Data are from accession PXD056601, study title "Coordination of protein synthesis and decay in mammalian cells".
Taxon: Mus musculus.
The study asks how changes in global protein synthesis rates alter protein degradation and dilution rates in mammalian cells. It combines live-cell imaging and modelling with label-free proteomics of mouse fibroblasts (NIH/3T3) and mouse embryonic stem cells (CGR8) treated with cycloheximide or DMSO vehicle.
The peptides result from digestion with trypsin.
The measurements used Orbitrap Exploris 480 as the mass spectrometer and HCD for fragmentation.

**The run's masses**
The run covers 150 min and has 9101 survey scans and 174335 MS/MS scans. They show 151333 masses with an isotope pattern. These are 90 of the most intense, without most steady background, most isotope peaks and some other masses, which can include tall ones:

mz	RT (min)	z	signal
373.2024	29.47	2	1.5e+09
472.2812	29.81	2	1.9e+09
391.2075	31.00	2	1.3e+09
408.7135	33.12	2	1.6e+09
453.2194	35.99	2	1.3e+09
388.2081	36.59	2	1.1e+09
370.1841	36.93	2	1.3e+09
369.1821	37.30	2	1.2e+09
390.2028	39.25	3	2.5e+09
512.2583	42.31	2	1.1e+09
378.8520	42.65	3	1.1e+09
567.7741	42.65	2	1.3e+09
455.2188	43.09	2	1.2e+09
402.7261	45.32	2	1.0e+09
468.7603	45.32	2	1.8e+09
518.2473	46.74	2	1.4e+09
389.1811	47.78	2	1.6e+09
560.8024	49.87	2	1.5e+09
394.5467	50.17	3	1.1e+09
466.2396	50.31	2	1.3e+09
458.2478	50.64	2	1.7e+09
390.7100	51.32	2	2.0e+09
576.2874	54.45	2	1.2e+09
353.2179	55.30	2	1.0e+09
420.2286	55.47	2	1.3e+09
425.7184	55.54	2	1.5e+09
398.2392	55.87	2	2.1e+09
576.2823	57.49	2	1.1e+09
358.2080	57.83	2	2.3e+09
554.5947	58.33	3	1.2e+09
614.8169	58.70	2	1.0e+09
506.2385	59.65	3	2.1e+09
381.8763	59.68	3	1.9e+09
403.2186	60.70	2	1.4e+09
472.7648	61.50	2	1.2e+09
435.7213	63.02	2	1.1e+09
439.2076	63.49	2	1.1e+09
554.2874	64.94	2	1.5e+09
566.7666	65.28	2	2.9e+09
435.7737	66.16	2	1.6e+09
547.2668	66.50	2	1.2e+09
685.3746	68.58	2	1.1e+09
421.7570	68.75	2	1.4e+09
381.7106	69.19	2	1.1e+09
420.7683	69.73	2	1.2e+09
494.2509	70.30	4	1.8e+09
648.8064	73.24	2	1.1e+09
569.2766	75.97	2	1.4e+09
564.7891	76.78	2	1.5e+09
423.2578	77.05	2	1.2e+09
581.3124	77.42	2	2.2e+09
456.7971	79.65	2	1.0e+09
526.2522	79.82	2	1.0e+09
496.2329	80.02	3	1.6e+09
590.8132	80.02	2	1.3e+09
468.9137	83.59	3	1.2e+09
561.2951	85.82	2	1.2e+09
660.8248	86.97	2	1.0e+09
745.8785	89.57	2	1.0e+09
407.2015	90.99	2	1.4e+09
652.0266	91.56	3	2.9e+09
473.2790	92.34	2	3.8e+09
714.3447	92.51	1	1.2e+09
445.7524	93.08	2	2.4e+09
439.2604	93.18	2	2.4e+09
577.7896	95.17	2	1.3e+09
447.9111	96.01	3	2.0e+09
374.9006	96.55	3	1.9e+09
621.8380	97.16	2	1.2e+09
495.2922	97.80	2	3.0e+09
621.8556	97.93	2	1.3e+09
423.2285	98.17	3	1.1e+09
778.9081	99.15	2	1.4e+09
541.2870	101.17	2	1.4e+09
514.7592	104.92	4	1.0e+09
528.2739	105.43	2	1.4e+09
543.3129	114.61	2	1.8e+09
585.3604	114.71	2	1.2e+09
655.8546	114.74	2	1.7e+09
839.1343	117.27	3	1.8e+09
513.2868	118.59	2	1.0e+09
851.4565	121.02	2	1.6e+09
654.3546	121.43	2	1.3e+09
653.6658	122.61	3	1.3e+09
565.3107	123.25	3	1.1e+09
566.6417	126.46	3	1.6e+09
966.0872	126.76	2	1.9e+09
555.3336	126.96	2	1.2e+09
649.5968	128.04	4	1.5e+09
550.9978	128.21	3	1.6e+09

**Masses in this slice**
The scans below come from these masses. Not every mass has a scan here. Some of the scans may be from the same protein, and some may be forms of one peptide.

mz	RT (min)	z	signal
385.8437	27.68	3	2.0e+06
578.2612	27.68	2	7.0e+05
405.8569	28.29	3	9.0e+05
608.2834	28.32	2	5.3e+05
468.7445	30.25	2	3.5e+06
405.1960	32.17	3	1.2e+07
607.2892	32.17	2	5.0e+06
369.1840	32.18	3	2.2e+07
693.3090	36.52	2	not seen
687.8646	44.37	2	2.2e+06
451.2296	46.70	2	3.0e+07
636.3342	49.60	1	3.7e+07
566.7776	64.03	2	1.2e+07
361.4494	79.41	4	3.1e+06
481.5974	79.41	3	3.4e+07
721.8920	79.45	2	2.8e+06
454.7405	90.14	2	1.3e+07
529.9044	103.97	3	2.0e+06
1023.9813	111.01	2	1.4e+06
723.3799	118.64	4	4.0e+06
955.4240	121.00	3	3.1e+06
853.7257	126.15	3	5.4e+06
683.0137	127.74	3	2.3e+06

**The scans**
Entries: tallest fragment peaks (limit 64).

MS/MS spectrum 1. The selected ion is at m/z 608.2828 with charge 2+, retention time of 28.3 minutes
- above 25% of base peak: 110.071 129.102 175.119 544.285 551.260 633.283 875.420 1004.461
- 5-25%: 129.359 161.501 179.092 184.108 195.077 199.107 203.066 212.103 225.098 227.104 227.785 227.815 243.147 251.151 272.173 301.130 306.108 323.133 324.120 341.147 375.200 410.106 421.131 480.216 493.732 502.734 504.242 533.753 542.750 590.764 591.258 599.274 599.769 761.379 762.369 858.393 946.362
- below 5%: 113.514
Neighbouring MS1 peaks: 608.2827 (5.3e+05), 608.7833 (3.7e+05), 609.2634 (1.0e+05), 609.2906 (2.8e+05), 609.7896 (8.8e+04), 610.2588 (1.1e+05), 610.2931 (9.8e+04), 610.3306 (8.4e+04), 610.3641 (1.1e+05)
Fragment ions: 175.12 -> y1, 184.11 -> a2, 195.08 -> b2-NH3, 199.11 -> int PE-CO, 212.10 -> b2, 227.10 -> int PE, 243.15 -> int NK, 323.13 -> b3-H2O, 324.12 -> b3-NH3, 341.15 -> b3, 375.20 -> y3, 493.73 -> y8-H2O 2+, 502.73 -> y8 2+, 504.24 -> y4, 542.75 -> y9-NH3 2+, 551.26 -> y9 2+, 599.27 -> prec-H2O 2+, 599.77 -> prec-NH3 2+, 633.28 -> y5, 761.38 -> y6, 858.39 -> y7-NH3, 875.42 -> y7, 1004.46 -> y8
Possible sequences: {"NPENKEEAER": 0.99}
Source protein: DnaJ homolog subfamily B member 6 (Dnajb6, O54946) (or a close relative)

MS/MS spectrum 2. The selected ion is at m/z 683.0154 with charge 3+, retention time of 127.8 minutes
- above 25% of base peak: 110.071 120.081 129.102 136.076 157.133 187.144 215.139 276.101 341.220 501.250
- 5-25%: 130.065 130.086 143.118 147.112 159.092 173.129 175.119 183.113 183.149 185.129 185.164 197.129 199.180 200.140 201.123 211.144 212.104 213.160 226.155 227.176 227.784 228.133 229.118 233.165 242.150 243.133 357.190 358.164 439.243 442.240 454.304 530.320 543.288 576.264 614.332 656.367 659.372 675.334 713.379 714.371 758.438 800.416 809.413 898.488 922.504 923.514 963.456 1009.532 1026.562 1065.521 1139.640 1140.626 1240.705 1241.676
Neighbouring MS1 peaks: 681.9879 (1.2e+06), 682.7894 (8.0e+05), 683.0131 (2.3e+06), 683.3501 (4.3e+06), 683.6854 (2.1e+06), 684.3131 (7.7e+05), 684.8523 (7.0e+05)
Fragment ions: 110.07 -> imm(H), 120.08 -> imm(F), 129.10 -> y1-H2O, 130.09 -> y1-NH3, 147.11 -> y1, 159.09 -> imm(W), 233.17 -> a2, 442.24 -> y4, 543.29 -> y5, 656.37 -> y6, 898.49 -> y8, 1009.53 -> y9-NH3, 1026.56 -> y9, 1139.64 -> y10, 1240.71 -> y11
Possible sequences: {"IFDNWMTIQELLTHGTK": 0.98}
Source protein: E3 ubiquitin-protein ligase PDZRN3 (Pdzrn3, Q69ZS0)

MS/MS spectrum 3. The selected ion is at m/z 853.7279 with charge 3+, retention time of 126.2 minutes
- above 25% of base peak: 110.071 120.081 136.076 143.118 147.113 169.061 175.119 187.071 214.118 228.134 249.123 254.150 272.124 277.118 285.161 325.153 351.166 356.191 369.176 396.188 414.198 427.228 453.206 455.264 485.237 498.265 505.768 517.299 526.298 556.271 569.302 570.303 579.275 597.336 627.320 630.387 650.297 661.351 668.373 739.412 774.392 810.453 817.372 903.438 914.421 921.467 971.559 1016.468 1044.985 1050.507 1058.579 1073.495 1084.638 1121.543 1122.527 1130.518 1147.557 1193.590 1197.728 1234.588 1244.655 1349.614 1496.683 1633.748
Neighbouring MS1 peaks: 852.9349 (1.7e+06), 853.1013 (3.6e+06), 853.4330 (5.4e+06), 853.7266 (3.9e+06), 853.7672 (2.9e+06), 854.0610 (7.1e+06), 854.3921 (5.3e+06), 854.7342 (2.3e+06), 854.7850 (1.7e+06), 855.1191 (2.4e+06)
Fragment ions: 110.07 -> imm(H), 120.08 -> imm(F), 169.06 -> b2-H2O, 175.12 -> y1, 187.07 -> b2, 228.13 -> int LN, 249.12 -> int FT, 277.12 -> int FE, 396.19 -> b4-H2O, 414.20 -> b4, 453.21 -> b5-H2O, 570.30 -> y4, 627.32 -> y5, 774.39 -> y6, 817.37 -> y13 2+, 903.44 -> y7, 1016.47 -> y19 2+, 1044.99 -> y20 2+, 1050.51 -> y8, 1073.50 -> y21 2+, 1130.52 -> y22 2+, 1147.56 -> y9, 1234.59 -> y10, 1349.61 -> y11, 1496.68 -> y12, 1633.75 -> y13
Possible sequences: {"EGLNGGGGGGGIHFDSPFEFGFTFR": 0.99}
Source protein: DnaJ homolog subfamily B member 6 (Dnajb6, O54946)
Probably mixed in: EAAAAAAAAVAAAAAAAAAAEPYPASGTTK, 3+, precursor 853.10. Ions: 147.11 -> y1, 272.12 -> b3, 485.24 -> b6, 556.27 -> b7, 661.35 -> y7, 921.47 -> y9, 1121.54 -> y11

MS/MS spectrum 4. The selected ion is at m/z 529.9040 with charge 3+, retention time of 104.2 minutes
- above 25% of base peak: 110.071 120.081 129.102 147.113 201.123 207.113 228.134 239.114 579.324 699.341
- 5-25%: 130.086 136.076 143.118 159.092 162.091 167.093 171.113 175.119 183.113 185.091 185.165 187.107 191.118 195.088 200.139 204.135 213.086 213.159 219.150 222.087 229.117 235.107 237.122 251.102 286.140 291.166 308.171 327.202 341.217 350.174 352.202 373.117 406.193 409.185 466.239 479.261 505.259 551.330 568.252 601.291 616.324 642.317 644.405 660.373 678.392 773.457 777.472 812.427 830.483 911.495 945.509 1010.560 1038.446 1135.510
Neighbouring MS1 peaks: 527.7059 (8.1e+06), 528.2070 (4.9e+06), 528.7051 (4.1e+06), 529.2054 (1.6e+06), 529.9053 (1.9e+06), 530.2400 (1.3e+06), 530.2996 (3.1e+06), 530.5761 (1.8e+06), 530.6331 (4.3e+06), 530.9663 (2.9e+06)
Fragment ions: 110.07 -> imm(H), 120.08 -> imm(F), 129.10 -> y1-H2O, 130.09 -> y1-NH3, 147.11 -> y1, 200.14 -> y2-H2O, 201.12 -> y2-NH3, 207.11 -> a2, 235.11 -> b2, 373.12 -> int PDC(+57.02), 479.26 -> y4, 568.25 -> y9 2+, 616.32 -> y5, 1038.45 -> y8, 1135.51 -> y9
Possible sequences: {"SFFAPDC(+57.02)FHFNAK": 0.99}
Source protein: Phospholipase B1, membrane-associated (Plb1, Q3TTY0)

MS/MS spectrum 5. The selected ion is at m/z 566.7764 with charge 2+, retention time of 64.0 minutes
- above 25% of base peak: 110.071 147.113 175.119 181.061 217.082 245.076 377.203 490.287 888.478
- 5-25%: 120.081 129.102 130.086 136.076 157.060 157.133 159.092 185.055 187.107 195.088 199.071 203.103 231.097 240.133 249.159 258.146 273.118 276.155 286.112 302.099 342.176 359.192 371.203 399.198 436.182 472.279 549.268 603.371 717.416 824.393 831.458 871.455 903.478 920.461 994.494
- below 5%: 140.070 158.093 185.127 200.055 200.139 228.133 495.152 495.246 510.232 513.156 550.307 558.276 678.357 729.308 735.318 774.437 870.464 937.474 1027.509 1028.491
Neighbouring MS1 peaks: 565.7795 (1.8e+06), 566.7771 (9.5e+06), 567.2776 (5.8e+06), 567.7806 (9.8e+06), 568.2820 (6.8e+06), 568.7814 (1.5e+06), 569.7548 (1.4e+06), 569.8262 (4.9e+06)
Fragment ions: 129.10 -> y1-H2O, 130.09 -> y1-NH3, 147.11 -> y1, 200.14 -> int NL-CO, 203.10 -> int TE-CO, 217.08 -> a2, 228.13 -> int NL, 231.10 -> int TE, 245.08 -> b2, 258.15 -> y2-H2O, 276.16 -> y2, 286.11 -> int GNN, 302.10 -> b3, 342.18 -> int NNL, 359.19 -> y3-H2O, 377.20 -> y3, 399.20 -> int GNNL, 472.28 -> y4-H2O, 490.29 -> y4, 513.16 -> b5-NH3, 603.37 -> y5, 717.42 -> y6, 831.46 -> y7, 870.46 -> y8-H2O, 871.46 -> y8-NH3, 888.48 -> y8
Possible sequences: {"DEGNNLLTEK": 0.99}
Source protein: SPARC (Sparc, P07214)

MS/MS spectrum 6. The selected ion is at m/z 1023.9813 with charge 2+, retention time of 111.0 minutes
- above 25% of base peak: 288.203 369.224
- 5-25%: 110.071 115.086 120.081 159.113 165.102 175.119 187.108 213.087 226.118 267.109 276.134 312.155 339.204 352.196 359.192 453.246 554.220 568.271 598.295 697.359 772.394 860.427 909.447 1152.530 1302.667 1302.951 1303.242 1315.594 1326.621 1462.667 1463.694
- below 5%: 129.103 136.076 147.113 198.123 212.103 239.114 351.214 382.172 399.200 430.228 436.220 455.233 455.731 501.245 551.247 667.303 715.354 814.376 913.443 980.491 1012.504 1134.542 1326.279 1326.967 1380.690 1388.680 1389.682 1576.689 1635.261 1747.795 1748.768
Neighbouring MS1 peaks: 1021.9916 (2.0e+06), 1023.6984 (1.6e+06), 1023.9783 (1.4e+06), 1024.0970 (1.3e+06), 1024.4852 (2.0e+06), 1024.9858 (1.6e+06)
Fragment ions: 120.08 -> imm(F), 136.08 -> imm(Y), 159.11 -> a2, 175.12 -> y1, 187.11 -> b2, 213.09 -> int DP, 339.20 -> b4-H2O, 351.21 -> y3-H2O, 352.20 -> y3-NH3, 369.22 -> y3, 399.20 -> int LGNN, 453.25 -> b5-H2O, 554.22 -> int NFYE, 568.27 -> b6-NH3, 598.30 -> y5, 697.36 -> y6, 860.43 -> y7, 1152.53 -> y9, 1315.59 -> y10, 1462.67 -> y11, 1576.69 -> y12
Possible sequences: {"SVLGNNFYEYYVNDPPR": 0.99}
Source protein: GTP cyclohydrolase 1 feedback regulatory protein (Gchfr, P99025)

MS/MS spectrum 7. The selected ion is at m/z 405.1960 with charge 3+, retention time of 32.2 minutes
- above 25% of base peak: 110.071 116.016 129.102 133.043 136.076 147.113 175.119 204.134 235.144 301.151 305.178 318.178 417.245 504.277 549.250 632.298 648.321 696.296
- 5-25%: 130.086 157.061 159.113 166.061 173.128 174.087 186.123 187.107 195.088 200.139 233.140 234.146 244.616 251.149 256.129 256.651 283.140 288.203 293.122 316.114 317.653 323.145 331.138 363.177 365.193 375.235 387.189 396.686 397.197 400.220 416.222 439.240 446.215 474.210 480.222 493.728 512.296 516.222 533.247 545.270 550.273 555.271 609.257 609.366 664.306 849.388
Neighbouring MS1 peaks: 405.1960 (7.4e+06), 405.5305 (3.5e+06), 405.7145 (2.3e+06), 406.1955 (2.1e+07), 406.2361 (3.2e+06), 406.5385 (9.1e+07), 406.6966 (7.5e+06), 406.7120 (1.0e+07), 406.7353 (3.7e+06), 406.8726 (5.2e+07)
Fragment ions: 110.07 -> imm(H), 129.10 -> y1-H2O, 130.09 -> y1-NH3, 133.04 -> imm(C(cam)), 147.11 -> y1, 186.12 -> y2-H2O, 187.11 -> y2-NH3, 200.14 -> a2, 204.13 -> y2, 301.15 -> y3-NH3, 318.18 -> y3, 323.15 -> int HGQ, 365.19 -> b3, 396.69 -> y7 2+, 400.22 -> y4-NH3, 417.25 -> y4, 493.73 -> y9 2+, 504.28 -> y5, 533.25 -> b5-NH3, 550.27 -> b5, 664.31 -> y6, 849.39 -> y8
Possible sequences: {"NLHGQC(+57.02)SVNGK": 0.99}
Source protein: Histocompatibility antigen 60a (H60a, Q3TDZ7)

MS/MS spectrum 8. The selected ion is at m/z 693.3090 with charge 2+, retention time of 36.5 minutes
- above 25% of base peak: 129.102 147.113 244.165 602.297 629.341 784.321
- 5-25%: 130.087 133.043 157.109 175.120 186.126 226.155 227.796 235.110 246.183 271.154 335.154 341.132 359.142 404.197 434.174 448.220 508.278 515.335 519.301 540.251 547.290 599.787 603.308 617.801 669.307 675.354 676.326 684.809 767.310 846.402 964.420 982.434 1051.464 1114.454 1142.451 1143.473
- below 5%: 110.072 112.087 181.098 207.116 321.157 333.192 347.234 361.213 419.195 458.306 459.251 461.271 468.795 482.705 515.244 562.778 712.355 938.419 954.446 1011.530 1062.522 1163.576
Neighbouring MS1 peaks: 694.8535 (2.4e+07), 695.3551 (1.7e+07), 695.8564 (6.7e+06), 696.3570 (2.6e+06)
Fragment ions: 112.09 -> imm(R-NH3), 129.10 -> y1-H2O, 130.09 -> y1-NH3, 133.04 -> imm(C(cam)), 147.11 -> y1, 226.16 -> y2-H2O, 244.17 -> y2, 271.15 -> b2, 335.15 -> b6 2+, 404.20 -> y3, 482.71 -> b9-H2O 2+, 540.25 -> b5, 602.30 -> y5, 784.32 -> b7, 964.42 -> b9-H2O, 982.43 -> b9, 1114.45 -> a10, 1142.45 -> b10
Possible sequences: {"RNPGDEDPTC(+57.02)PK": 0.99}
Source protein: CIP7 (2010204K13Rik, Q9JM45)

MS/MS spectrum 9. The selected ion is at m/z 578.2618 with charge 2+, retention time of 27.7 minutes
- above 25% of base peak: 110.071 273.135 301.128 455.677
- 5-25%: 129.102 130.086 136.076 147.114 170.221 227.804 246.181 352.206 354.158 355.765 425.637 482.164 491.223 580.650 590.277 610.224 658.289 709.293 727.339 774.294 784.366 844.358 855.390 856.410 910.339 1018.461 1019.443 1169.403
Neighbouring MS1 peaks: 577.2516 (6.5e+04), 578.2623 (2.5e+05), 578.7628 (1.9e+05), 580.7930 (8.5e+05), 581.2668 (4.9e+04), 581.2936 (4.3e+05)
Fragment ions: 110.07 -> imm(H), 129.10 -> y1-H2O, 130.09 -> y1-NH3, 136.08 -> imm(Y), 147.11 -> y1, 246.18 -> y2, 273.14 -> a2, 301.13 -> b2, 354.16 -> b3-H2O, 455.68 -> b8 2+, 482.16 -> int HNDD, 590.28 -> y5, 727.34 -> y6, 784.37 -> y7, 855.39 -> y8, 910.34 -> b8, 1018.46 -> y9
Possible sequences: {"HYAGHNDDVK": 0.99}
Source protein: Echinoderm microtubule-associated protein-like 1 (Eml1, Q05BC3)

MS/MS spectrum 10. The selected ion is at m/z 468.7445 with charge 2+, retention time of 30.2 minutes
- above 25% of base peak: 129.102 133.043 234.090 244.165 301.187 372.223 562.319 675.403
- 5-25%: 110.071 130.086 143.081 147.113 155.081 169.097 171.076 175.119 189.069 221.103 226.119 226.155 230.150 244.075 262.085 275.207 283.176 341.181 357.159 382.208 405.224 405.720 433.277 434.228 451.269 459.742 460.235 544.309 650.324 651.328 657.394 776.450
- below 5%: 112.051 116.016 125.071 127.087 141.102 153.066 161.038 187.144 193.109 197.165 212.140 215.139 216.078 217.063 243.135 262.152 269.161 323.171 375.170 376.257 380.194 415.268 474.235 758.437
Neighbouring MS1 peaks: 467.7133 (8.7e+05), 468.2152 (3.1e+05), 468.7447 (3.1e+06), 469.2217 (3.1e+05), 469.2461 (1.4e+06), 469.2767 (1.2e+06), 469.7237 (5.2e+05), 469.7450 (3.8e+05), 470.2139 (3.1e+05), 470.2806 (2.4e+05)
Fragment ions: 129.10 -> y1-H2O, 130.09 -> y1-NH3, 133.04 -> a1, 147.11 -> y1, 234.09 -> a2, 244.08 -> b2-H2O, 262.09 -> b2, 275.21 -> y2, 357.16 -> b3-H2O, 375.17 -> b3, 376.26 -> y3, 415.27 -> y4-H2O, 433.28 -> y4, 459.74 -> prec-H2O 2+, 460.24 -> prec-NH3 2+, 544.31 -> y5-H2O, 562.32 -> y5, 657.39 -> y6-H2O, 675.40 -> y6, 758.44 -> y7-H2O, 776.45 -> y7
Possible sequences: {"C(+57.02)TLEGTKK": 0.99}
Source protein: SPARC (Sparc, P07214)

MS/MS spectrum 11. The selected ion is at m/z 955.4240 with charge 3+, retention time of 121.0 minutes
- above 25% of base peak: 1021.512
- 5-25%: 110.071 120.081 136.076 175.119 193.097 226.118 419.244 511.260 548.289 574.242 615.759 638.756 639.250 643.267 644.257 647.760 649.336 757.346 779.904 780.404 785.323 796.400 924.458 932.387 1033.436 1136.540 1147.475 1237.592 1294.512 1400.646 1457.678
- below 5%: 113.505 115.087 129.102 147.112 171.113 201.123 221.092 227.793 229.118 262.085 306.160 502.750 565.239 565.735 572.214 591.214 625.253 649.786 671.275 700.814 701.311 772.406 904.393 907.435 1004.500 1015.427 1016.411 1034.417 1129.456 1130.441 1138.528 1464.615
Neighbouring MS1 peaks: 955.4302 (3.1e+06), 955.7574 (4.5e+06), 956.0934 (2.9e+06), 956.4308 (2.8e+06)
Fragment ions: 110.07 -> imm(H), 120.08 -> imm(F), 136.08 -> imm(Y), 171.11 -> int LG, 175.12 -> y1, 193.10 -> int GY-CO, 201.12 -> a2, 221.09 -> int GY, 226.12 -> int PQ, 229.12 -> b2, 262.09 -> int NM(+15.99), 306.16 -> y2, 419.24 -> y3, 502.75 -> y8-NH3 2+, 511.26 -> y8 2+, 548.29 -> y4, 565.24 -> b9-H2O 2+, 565.74 -> b9-NH3 2+, 574.24 -> b9 2+, 638.76 -> b10-H2O 2+, 639.25 -> b10-NH3 2+, 647.76 -> b10 2+, 649.34 -> y5, 671.28 -> b5, 785.32 -> b6, 796.40 -> y6, 904.39 -> a7, 907.44 -> y7-NH3, 924.46 -> y7, 932.39 -> b7, 1015.43 -> b8-H2O, 1016.41 -> b8-NH3, 1021.51 -> y8, 1033.44 -> b8, 1129.46 -> b9-H2O, 1130.44 -> b9-NH3, 1136.54 -> y9, 1147.48 -> b9, 1237.59 -> y10, 1294.51 -> b10, 1400.65 -> y11, 1457.68 -> y12, 1464.62 -> b12
Possible sequences: {"LDW(+31.99)SHNFTNM(+15.99)LGYTDPQFTELMR": 0.85}
Source protein: Citrate synthase, mitochondrial (Cs, Q9CZU6)

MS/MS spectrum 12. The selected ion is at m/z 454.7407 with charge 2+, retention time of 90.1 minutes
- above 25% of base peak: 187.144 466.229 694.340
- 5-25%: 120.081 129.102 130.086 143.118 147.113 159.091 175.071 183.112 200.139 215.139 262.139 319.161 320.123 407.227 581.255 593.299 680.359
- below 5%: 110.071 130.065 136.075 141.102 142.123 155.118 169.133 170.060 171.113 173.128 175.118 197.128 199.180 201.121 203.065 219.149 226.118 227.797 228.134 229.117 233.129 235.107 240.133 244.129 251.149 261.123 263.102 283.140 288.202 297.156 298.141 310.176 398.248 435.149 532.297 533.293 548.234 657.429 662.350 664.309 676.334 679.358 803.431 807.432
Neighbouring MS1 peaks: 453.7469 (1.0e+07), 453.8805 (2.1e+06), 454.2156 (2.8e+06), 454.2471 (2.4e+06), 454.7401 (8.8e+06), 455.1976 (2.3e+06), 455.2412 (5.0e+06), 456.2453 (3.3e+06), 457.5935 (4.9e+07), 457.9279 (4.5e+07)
Fragment ions: 120.08 -> imm(F), 129.10 -> y1-H2O, 130.09 -> y1-NH3, 147.11 -> y1, 187.14 -> a2, 197.13 -> b2-H2O, 215.14 -> b2, 229.12 -> int LD, 235.11 -> int DF-CO, 244.13 -> y2-H2O, 262.14 -> y2, 263.10 -> int DF, 319.16 -> y3, 320.12 -> int DFG, 435.15 -> int DFGD, 466.23 -> y4, 581.26 -> y5, 676.33 -> y6-H2O, 694.34 -> y6
Possible sequences: {"TLLDFGDK": 0.99}
Source protein: Histocompatibility antigen 60a (H60a, Q3TDZ7)

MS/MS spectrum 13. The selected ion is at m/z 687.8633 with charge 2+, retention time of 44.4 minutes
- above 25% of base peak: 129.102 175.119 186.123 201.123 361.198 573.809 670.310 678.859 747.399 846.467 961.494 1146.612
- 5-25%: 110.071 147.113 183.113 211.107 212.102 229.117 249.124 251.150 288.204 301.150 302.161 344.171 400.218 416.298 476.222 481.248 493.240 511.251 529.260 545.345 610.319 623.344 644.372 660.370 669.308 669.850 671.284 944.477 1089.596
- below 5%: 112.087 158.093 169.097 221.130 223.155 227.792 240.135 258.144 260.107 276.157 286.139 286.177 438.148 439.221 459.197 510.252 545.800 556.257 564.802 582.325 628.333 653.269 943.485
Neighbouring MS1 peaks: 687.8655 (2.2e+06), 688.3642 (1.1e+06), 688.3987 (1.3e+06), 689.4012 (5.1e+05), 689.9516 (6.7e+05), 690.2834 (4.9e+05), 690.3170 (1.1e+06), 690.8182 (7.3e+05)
Fragment ions: 112.09 -> imm(R-NH3), 158.09 -> y1-NH3, 175.12 -> y1, 186.12 -> int GK, 201.12 -> a2, 211.11 -> b2-H2O, 229.12 -> b2, 258.14 -> a3, 286.14 -> b3, 288.20 -> y2, 301.15 -> int GKD, 400.22 -> int VGKD, 416.30 -> y3, 481.25 -> y8 2+, 511.25 -> b5-H2O, 529.26 -> b5, 545.35 -> y4, 564.80 -> y10-H2O 2+, 573.81 -> y10 2+, 610.32 -> b6-H2O, 623.34 -> y11 2+, 628.33 -> b6, 660.37 -> y5, 678.86 -> prec-H2O 2+, 747.40 -> y6, 846.47 -> y7, 943.49 -> y8-H2O, 944.48 -> y8-NH3, 961.49 -> y8, 1089.60 -> y9, 1146.61 -> y10
Possible sequences: {"EVGKDVSDEKLR": 0.99}
Source protein: Citrate synthase, mitochondrial (Cs, Q9CZU6)

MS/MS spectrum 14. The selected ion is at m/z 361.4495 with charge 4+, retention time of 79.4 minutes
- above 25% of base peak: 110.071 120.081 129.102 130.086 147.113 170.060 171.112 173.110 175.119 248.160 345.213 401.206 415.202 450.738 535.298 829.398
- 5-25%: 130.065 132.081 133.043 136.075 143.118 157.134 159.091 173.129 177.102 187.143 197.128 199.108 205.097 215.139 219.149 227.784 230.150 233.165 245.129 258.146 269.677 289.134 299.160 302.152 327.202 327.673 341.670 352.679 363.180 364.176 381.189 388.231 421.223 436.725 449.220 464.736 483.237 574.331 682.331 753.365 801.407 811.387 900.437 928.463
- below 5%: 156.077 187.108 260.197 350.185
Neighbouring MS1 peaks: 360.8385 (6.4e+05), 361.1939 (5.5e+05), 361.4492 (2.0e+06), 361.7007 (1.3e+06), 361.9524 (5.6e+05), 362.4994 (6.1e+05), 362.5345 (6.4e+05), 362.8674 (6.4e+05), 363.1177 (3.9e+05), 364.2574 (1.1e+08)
Fragment ions: 110.07 -> imm(H), 120.08 -> imm(F), 129.10 -> y1-H2O, 130.09 -> y1-NH3, 143.12 -> int VA-CO, 147.11 -> y1, 171.11 -> int VA, 173.11 -> y3 2+, 177.10 -> int FG-CO, 197.13 -> int VP, 199.11 -> int PT, 205.10 -> int FG, 230.15 -> y2-H2O, 245.13 -> int PF, 248.16 -> y2, 302.15 -> int PFG, 327.20 -> y3-H2O, 341.67 -> b6 2+, 345.21 -> y3, 363.18 -> b3-H2O, 381.19 -> b3, 415.20 -> b7 2+, 449.22 -> int PFGF, 464.74 -> b8 2+, 682.33 -> b6, 801.41 -> a7, 811.39 -> b7-H2O, 829.40 -> b7, 928.46 -> b8
Possible sequences: {"KDHPFGFVAVPTK": 0.99}
Source protein: SUMO-conjugating enzyme UBC9 (Ube2i, P63280)

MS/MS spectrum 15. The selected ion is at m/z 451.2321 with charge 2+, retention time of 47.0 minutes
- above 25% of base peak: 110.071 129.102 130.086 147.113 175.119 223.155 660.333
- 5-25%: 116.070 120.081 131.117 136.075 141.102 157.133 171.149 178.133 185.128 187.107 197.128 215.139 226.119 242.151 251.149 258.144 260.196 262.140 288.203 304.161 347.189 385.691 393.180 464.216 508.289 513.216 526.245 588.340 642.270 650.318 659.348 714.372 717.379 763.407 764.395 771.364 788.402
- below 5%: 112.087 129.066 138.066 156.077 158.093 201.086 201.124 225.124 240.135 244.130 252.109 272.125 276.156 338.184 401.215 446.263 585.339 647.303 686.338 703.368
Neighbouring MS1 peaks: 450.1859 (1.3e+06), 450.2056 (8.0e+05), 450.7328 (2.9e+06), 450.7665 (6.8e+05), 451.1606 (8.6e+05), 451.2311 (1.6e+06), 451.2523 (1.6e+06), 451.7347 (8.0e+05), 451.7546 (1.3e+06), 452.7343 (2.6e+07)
Fragment ions: 110.07 -> imm(H), 129.10 -> y1-H2O, 130.09 -> y1-NH3, 147.11 -> y1, 187.11 -> int SV, 201.12 -> int IS, 223.16 -> a2, 240.14 -> int SVA-H2O, 244.13 -> y2-H2O, 251.15 -> b2, 258.14 -> int SVA, 262.14 -> y2, 338.18 -> b3, 393.18 -> y3, 464.22 -> y4, 508.29 -> b5, 650.32 -> y6, 763.41 -> y7
Possible sequences: {"HISVAMDK isolated at M+1": 0.90, "HNNFEIK": 0.05}
More than one peptide fits the precursor and some of the fragments.
Source protein: Beta-1,4-galactosyltransferase 1 (B4galt1, P15535)

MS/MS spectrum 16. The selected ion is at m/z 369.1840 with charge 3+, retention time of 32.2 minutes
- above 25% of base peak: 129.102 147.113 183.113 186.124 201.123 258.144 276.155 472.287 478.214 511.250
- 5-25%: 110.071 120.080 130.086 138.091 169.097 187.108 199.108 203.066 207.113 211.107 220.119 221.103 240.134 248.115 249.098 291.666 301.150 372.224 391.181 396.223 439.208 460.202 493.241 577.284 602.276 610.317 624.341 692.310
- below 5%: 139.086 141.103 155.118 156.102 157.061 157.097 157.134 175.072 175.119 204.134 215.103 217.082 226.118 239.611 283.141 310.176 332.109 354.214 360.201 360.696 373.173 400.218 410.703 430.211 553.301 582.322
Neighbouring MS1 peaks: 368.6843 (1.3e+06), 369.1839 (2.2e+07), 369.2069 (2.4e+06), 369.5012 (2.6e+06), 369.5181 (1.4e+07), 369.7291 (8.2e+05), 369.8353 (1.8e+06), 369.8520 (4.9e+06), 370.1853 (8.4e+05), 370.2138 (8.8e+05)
Against scan 13, the neutral mass is about 269.18 Da lighter. Moved by the same mass: scan 13's y3 to 147.11 (y1 here), y4 to 276.16 (y2 here), y5 to 391.18 (y3 here), y6 to 478.21 (y4 here), y7 to 577.28 (y5 here).
Fragment ions: 129.10 -> y1-H2O, 130.09 -> y1-NH3, 147.11 -> y1, 157.10 -> int VG, 169.10 -> int VS-H2O, 175.07 -> int SD-CO, 186.12 -> int GK, 187.11 -> int VS, 199.11 -> b4-NH3 2+, 201.12 -> a2, 203.07 -> int SD, 211.11 -> b2-H2O, 215.10 -> int DV, 239.61 -> y4 2+, 258.14 -> a3, 276.16 -> y2, 301.15 -> int GKD, 332.11 -> int SDE, 373.17 -> y3-H2O, 391.18 -> y3, 396.22 -> b4-H2O, 400.22 -> int VGKD, 410.70 -> y7 2+, 430.21 -> y8-H2O 2+, 460.20 -> y4-H2O, 478.21 -> y4, 511.25 -> b5-H2O, 577.28 -> y5, 610.32 -> b6-H2O, 692.31 -> y6
Possible sequences: {"EVGKDVSDEK": 0.99}
Source protein: Citrate synthase, mitochondrial (Cs, Q9CZU6)

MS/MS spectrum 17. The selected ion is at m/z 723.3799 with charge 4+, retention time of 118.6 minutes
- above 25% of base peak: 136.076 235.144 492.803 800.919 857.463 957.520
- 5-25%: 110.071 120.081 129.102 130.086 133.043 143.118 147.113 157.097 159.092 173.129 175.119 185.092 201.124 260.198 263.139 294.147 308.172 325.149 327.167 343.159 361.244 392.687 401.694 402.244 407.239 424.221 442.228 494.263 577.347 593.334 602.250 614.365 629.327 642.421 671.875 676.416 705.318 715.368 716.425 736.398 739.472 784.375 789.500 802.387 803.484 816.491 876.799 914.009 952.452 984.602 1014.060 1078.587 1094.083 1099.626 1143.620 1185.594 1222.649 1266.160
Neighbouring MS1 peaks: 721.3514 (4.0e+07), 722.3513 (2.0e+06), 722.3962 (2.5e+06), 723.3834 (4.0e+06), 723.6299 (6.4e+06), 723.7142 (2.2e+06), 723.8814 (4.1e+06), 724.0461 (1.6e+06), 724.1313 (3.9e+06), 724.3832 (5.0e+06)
Fragment ions: 129.10 -> y1-H2O, 130.09 -> y1-NH3, 133.04 -> imm(C(cam)), 136.08 -> imm(Y), 147.11 -> y1, 157.10 -> int PS-CO, 159.09 -> imm(W), 173.13 -> int TV-CO, 185.09 -> int PS, 201.12 -> int TV, 235.14 -> a2, 260.20 -> y2, 263.14 -> b2, 343.16 -> int PSGT, 361.24 -> y3, 442.23 -> int PSGTV, 492.80 -> y8 2+, 614.37 -> y10 2+, 642.42 -> y6, 671.88 -> y11 2+, 736.40 -> y12 2+, 800.92 -> y13 2+, 857.46 -> y14 2+, 876.80 -> y23 3+, 914.01 -> y15 2+, 957.52 -> y16 2+, 984.60 -> y8, 1014.06 -> y17 2+, 1094.08 -> y18 2+, 1099.63 -> y9, 1143.62 -> y19 2+, 1222.65 -> y21 2+, 1266.16 -> y22 2+
Possible sequences: {"VYPSGTVC(+57.02)LSILEEDKDWRPAITIK": 0.99}
Source protein: SUMO-conjugating enzyme UBC9 (Ube2i, P63280)

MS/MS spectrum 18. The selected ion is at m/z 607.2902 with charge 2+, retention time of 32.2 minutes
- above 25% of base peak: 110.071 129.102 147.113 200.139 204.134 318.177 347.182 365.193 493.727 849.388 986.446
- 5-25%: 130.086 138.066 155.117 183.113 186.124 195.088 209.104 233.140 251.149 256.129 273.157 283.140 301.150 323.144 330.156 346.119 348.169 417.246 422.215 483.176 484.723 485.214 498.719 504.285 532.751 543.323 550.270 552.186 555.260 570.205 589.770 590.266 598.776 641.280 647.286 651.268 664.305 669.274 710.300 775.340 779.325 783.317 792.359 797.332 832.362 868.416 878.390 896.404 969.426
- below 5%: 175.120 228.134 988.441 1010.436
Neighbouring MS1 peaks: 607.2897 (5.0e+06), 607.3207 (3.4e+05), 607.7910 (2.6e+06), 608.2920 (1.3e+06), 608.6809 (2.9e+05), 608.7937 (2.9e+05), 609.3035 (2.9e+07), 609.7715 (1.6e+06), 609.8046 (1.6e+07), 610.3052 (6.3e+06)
Same neutral mass as scan 7, in a different charge state and at about the same time. The peaks in common include that scan's b5, y1, y2, y3, y4, y6, y8 and y9 2+.
Fragment ions: 110.07 -> imm(H), 129.10 -> y1-H2O, 130.09 -> y1-NH3, 147.11 -> y1, 186.12 -> y2-H2O, 195.09 -> int HG, 200.14 -> a2, 204.13 -> y2, 228.13 -> b2, 251.15 -> int LH, 301.15 -> y3-NH3, 318.18 -> y3, 323.14 -> int HGQ, 346.12 -> int GQC(+57.02), 347.18 -> b3-H2O, 348.17 -> b3-NH3, 365.19 -> b3, 417.25 -> y4, 422.22 -> b4, 483.18 -> int HGQC(+57.02), 484.72 -> y9-H2O 2+, 485.21 -> y9-NH3 2+, 493.73 -> y9 2+, 550.27 -> b5, 598.78 -> prec-NH3 2+, 647.29 -> y6-NH3, 664.31 -> y6, 710.30 -> b6, 775.34 -> y7-NH3, 779.33 -> b7-H2O, 792.36 -> y7, 797.33 -> b7, 832.36 -> y8-NH3, 849.39 -> y8, 878.39 -> b8-H2O, 896.40 -> b8, 969.43 -> y9-NH3, 986.45 -> y9
Possible sequences: {"NLHGQC(+57.02)SVNGK": 0.99}
Source protein: Histocompatibility antigen 60a (H60a, Q3TDZ7)

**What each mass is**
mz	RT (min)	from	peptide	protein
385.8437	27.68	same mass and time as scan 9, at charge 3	HYAGHNDDVK	Eml1
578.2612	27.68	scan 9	HYAGHNDDVK	Eml1
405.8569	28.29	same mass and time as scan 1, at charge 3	NPENKEEAER	Dnajb6 (or a close relative)
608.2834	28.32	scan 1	NPENKEEAER	Dnajb6 (or a close relative)
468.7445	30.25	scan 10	C(+57.02)TLEGTKK	Sparc
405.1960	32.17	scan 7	NLHGQC(+57.02)SVNGK	H60a
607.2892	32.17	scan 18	NLHGQC(+57.02)SVNGK	H60a
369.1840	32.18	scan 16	EVGKDVSDEK	Cs
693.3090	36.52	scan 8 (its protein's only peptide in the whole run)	RNPGDEDPTC(+57.02)PK	CIP7 (Q9JM45) (rests on one peptide)
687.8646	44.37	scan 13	EVGKDVSDEKLR	Cs
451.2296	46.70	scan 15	HISVAMDK isolated at M+1	B4galt1
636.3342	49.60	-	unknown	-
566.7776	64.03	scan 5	DEGNNLLTEK	Sparc
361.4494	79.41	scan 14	KDHPFGFVAVPTK	Ube2i
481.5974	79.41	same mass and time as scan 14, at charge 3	KDHPFGFVAVPTK	Ube2i
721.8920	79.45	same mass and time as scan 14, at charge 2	KDHPFGFVAVPTK	Ube2i
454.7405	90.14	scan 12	TLLDFGDK	H60a
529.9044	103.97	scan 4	SFFAPDC(+57.02)FHFNAK	Plb1
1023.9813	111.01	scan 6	SVLGNNFYEYYVNDPPR	Gchfr
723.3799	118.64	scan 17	VYPSGTVC(+57.02)LSILEEDKDWRPAITIK	Ube2i
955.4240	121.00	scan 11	LDW(+31.99)SHNFTNM(+15.99)LGYTDPQFTELMR	Cs
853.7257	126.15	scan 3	EGLNGGGGGGGIHFDSPFEFGFTFR	Dnajb6
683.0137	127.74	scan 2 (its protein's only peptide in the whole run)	IFDNWMTIQELLTHGTK	Pdzrn3 (rests on one peptide)

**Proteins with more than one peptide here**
- Scans 1 and 3: 2 peptides of DnaJ homolog subfamily B member 6 (Dnajb6, O54946). These scans cover residues 35-44 and 71-95 of its 365 residues. 1 of the peptides could also come from a close relative.
- Scans 5 and 10: 2 peptides of SPARC (Sparc, P07214). These scans cover residues 129-136 and 181-190 of its 302 residues.
- Scans 7, 12 and 18: 2 peptides of Histocompatibility antigen 60a (H60a, Q3TDZ7). These scans cover residues 45-63 of its 262 residues.
- Scans 11, 13 and 16: 3 peptides of Citrate synthase, mitochondrial (Cs, Q9CZU6). These scans cover residues 234-256 and 318-329 of its 464 residues.
- Scans 14 and 17: 2 peptides of SUMO-conjugating enzyme UBC9 (Ube2i, P63280). These scans cover residues 18-30 and 86-110 of its 158 residues.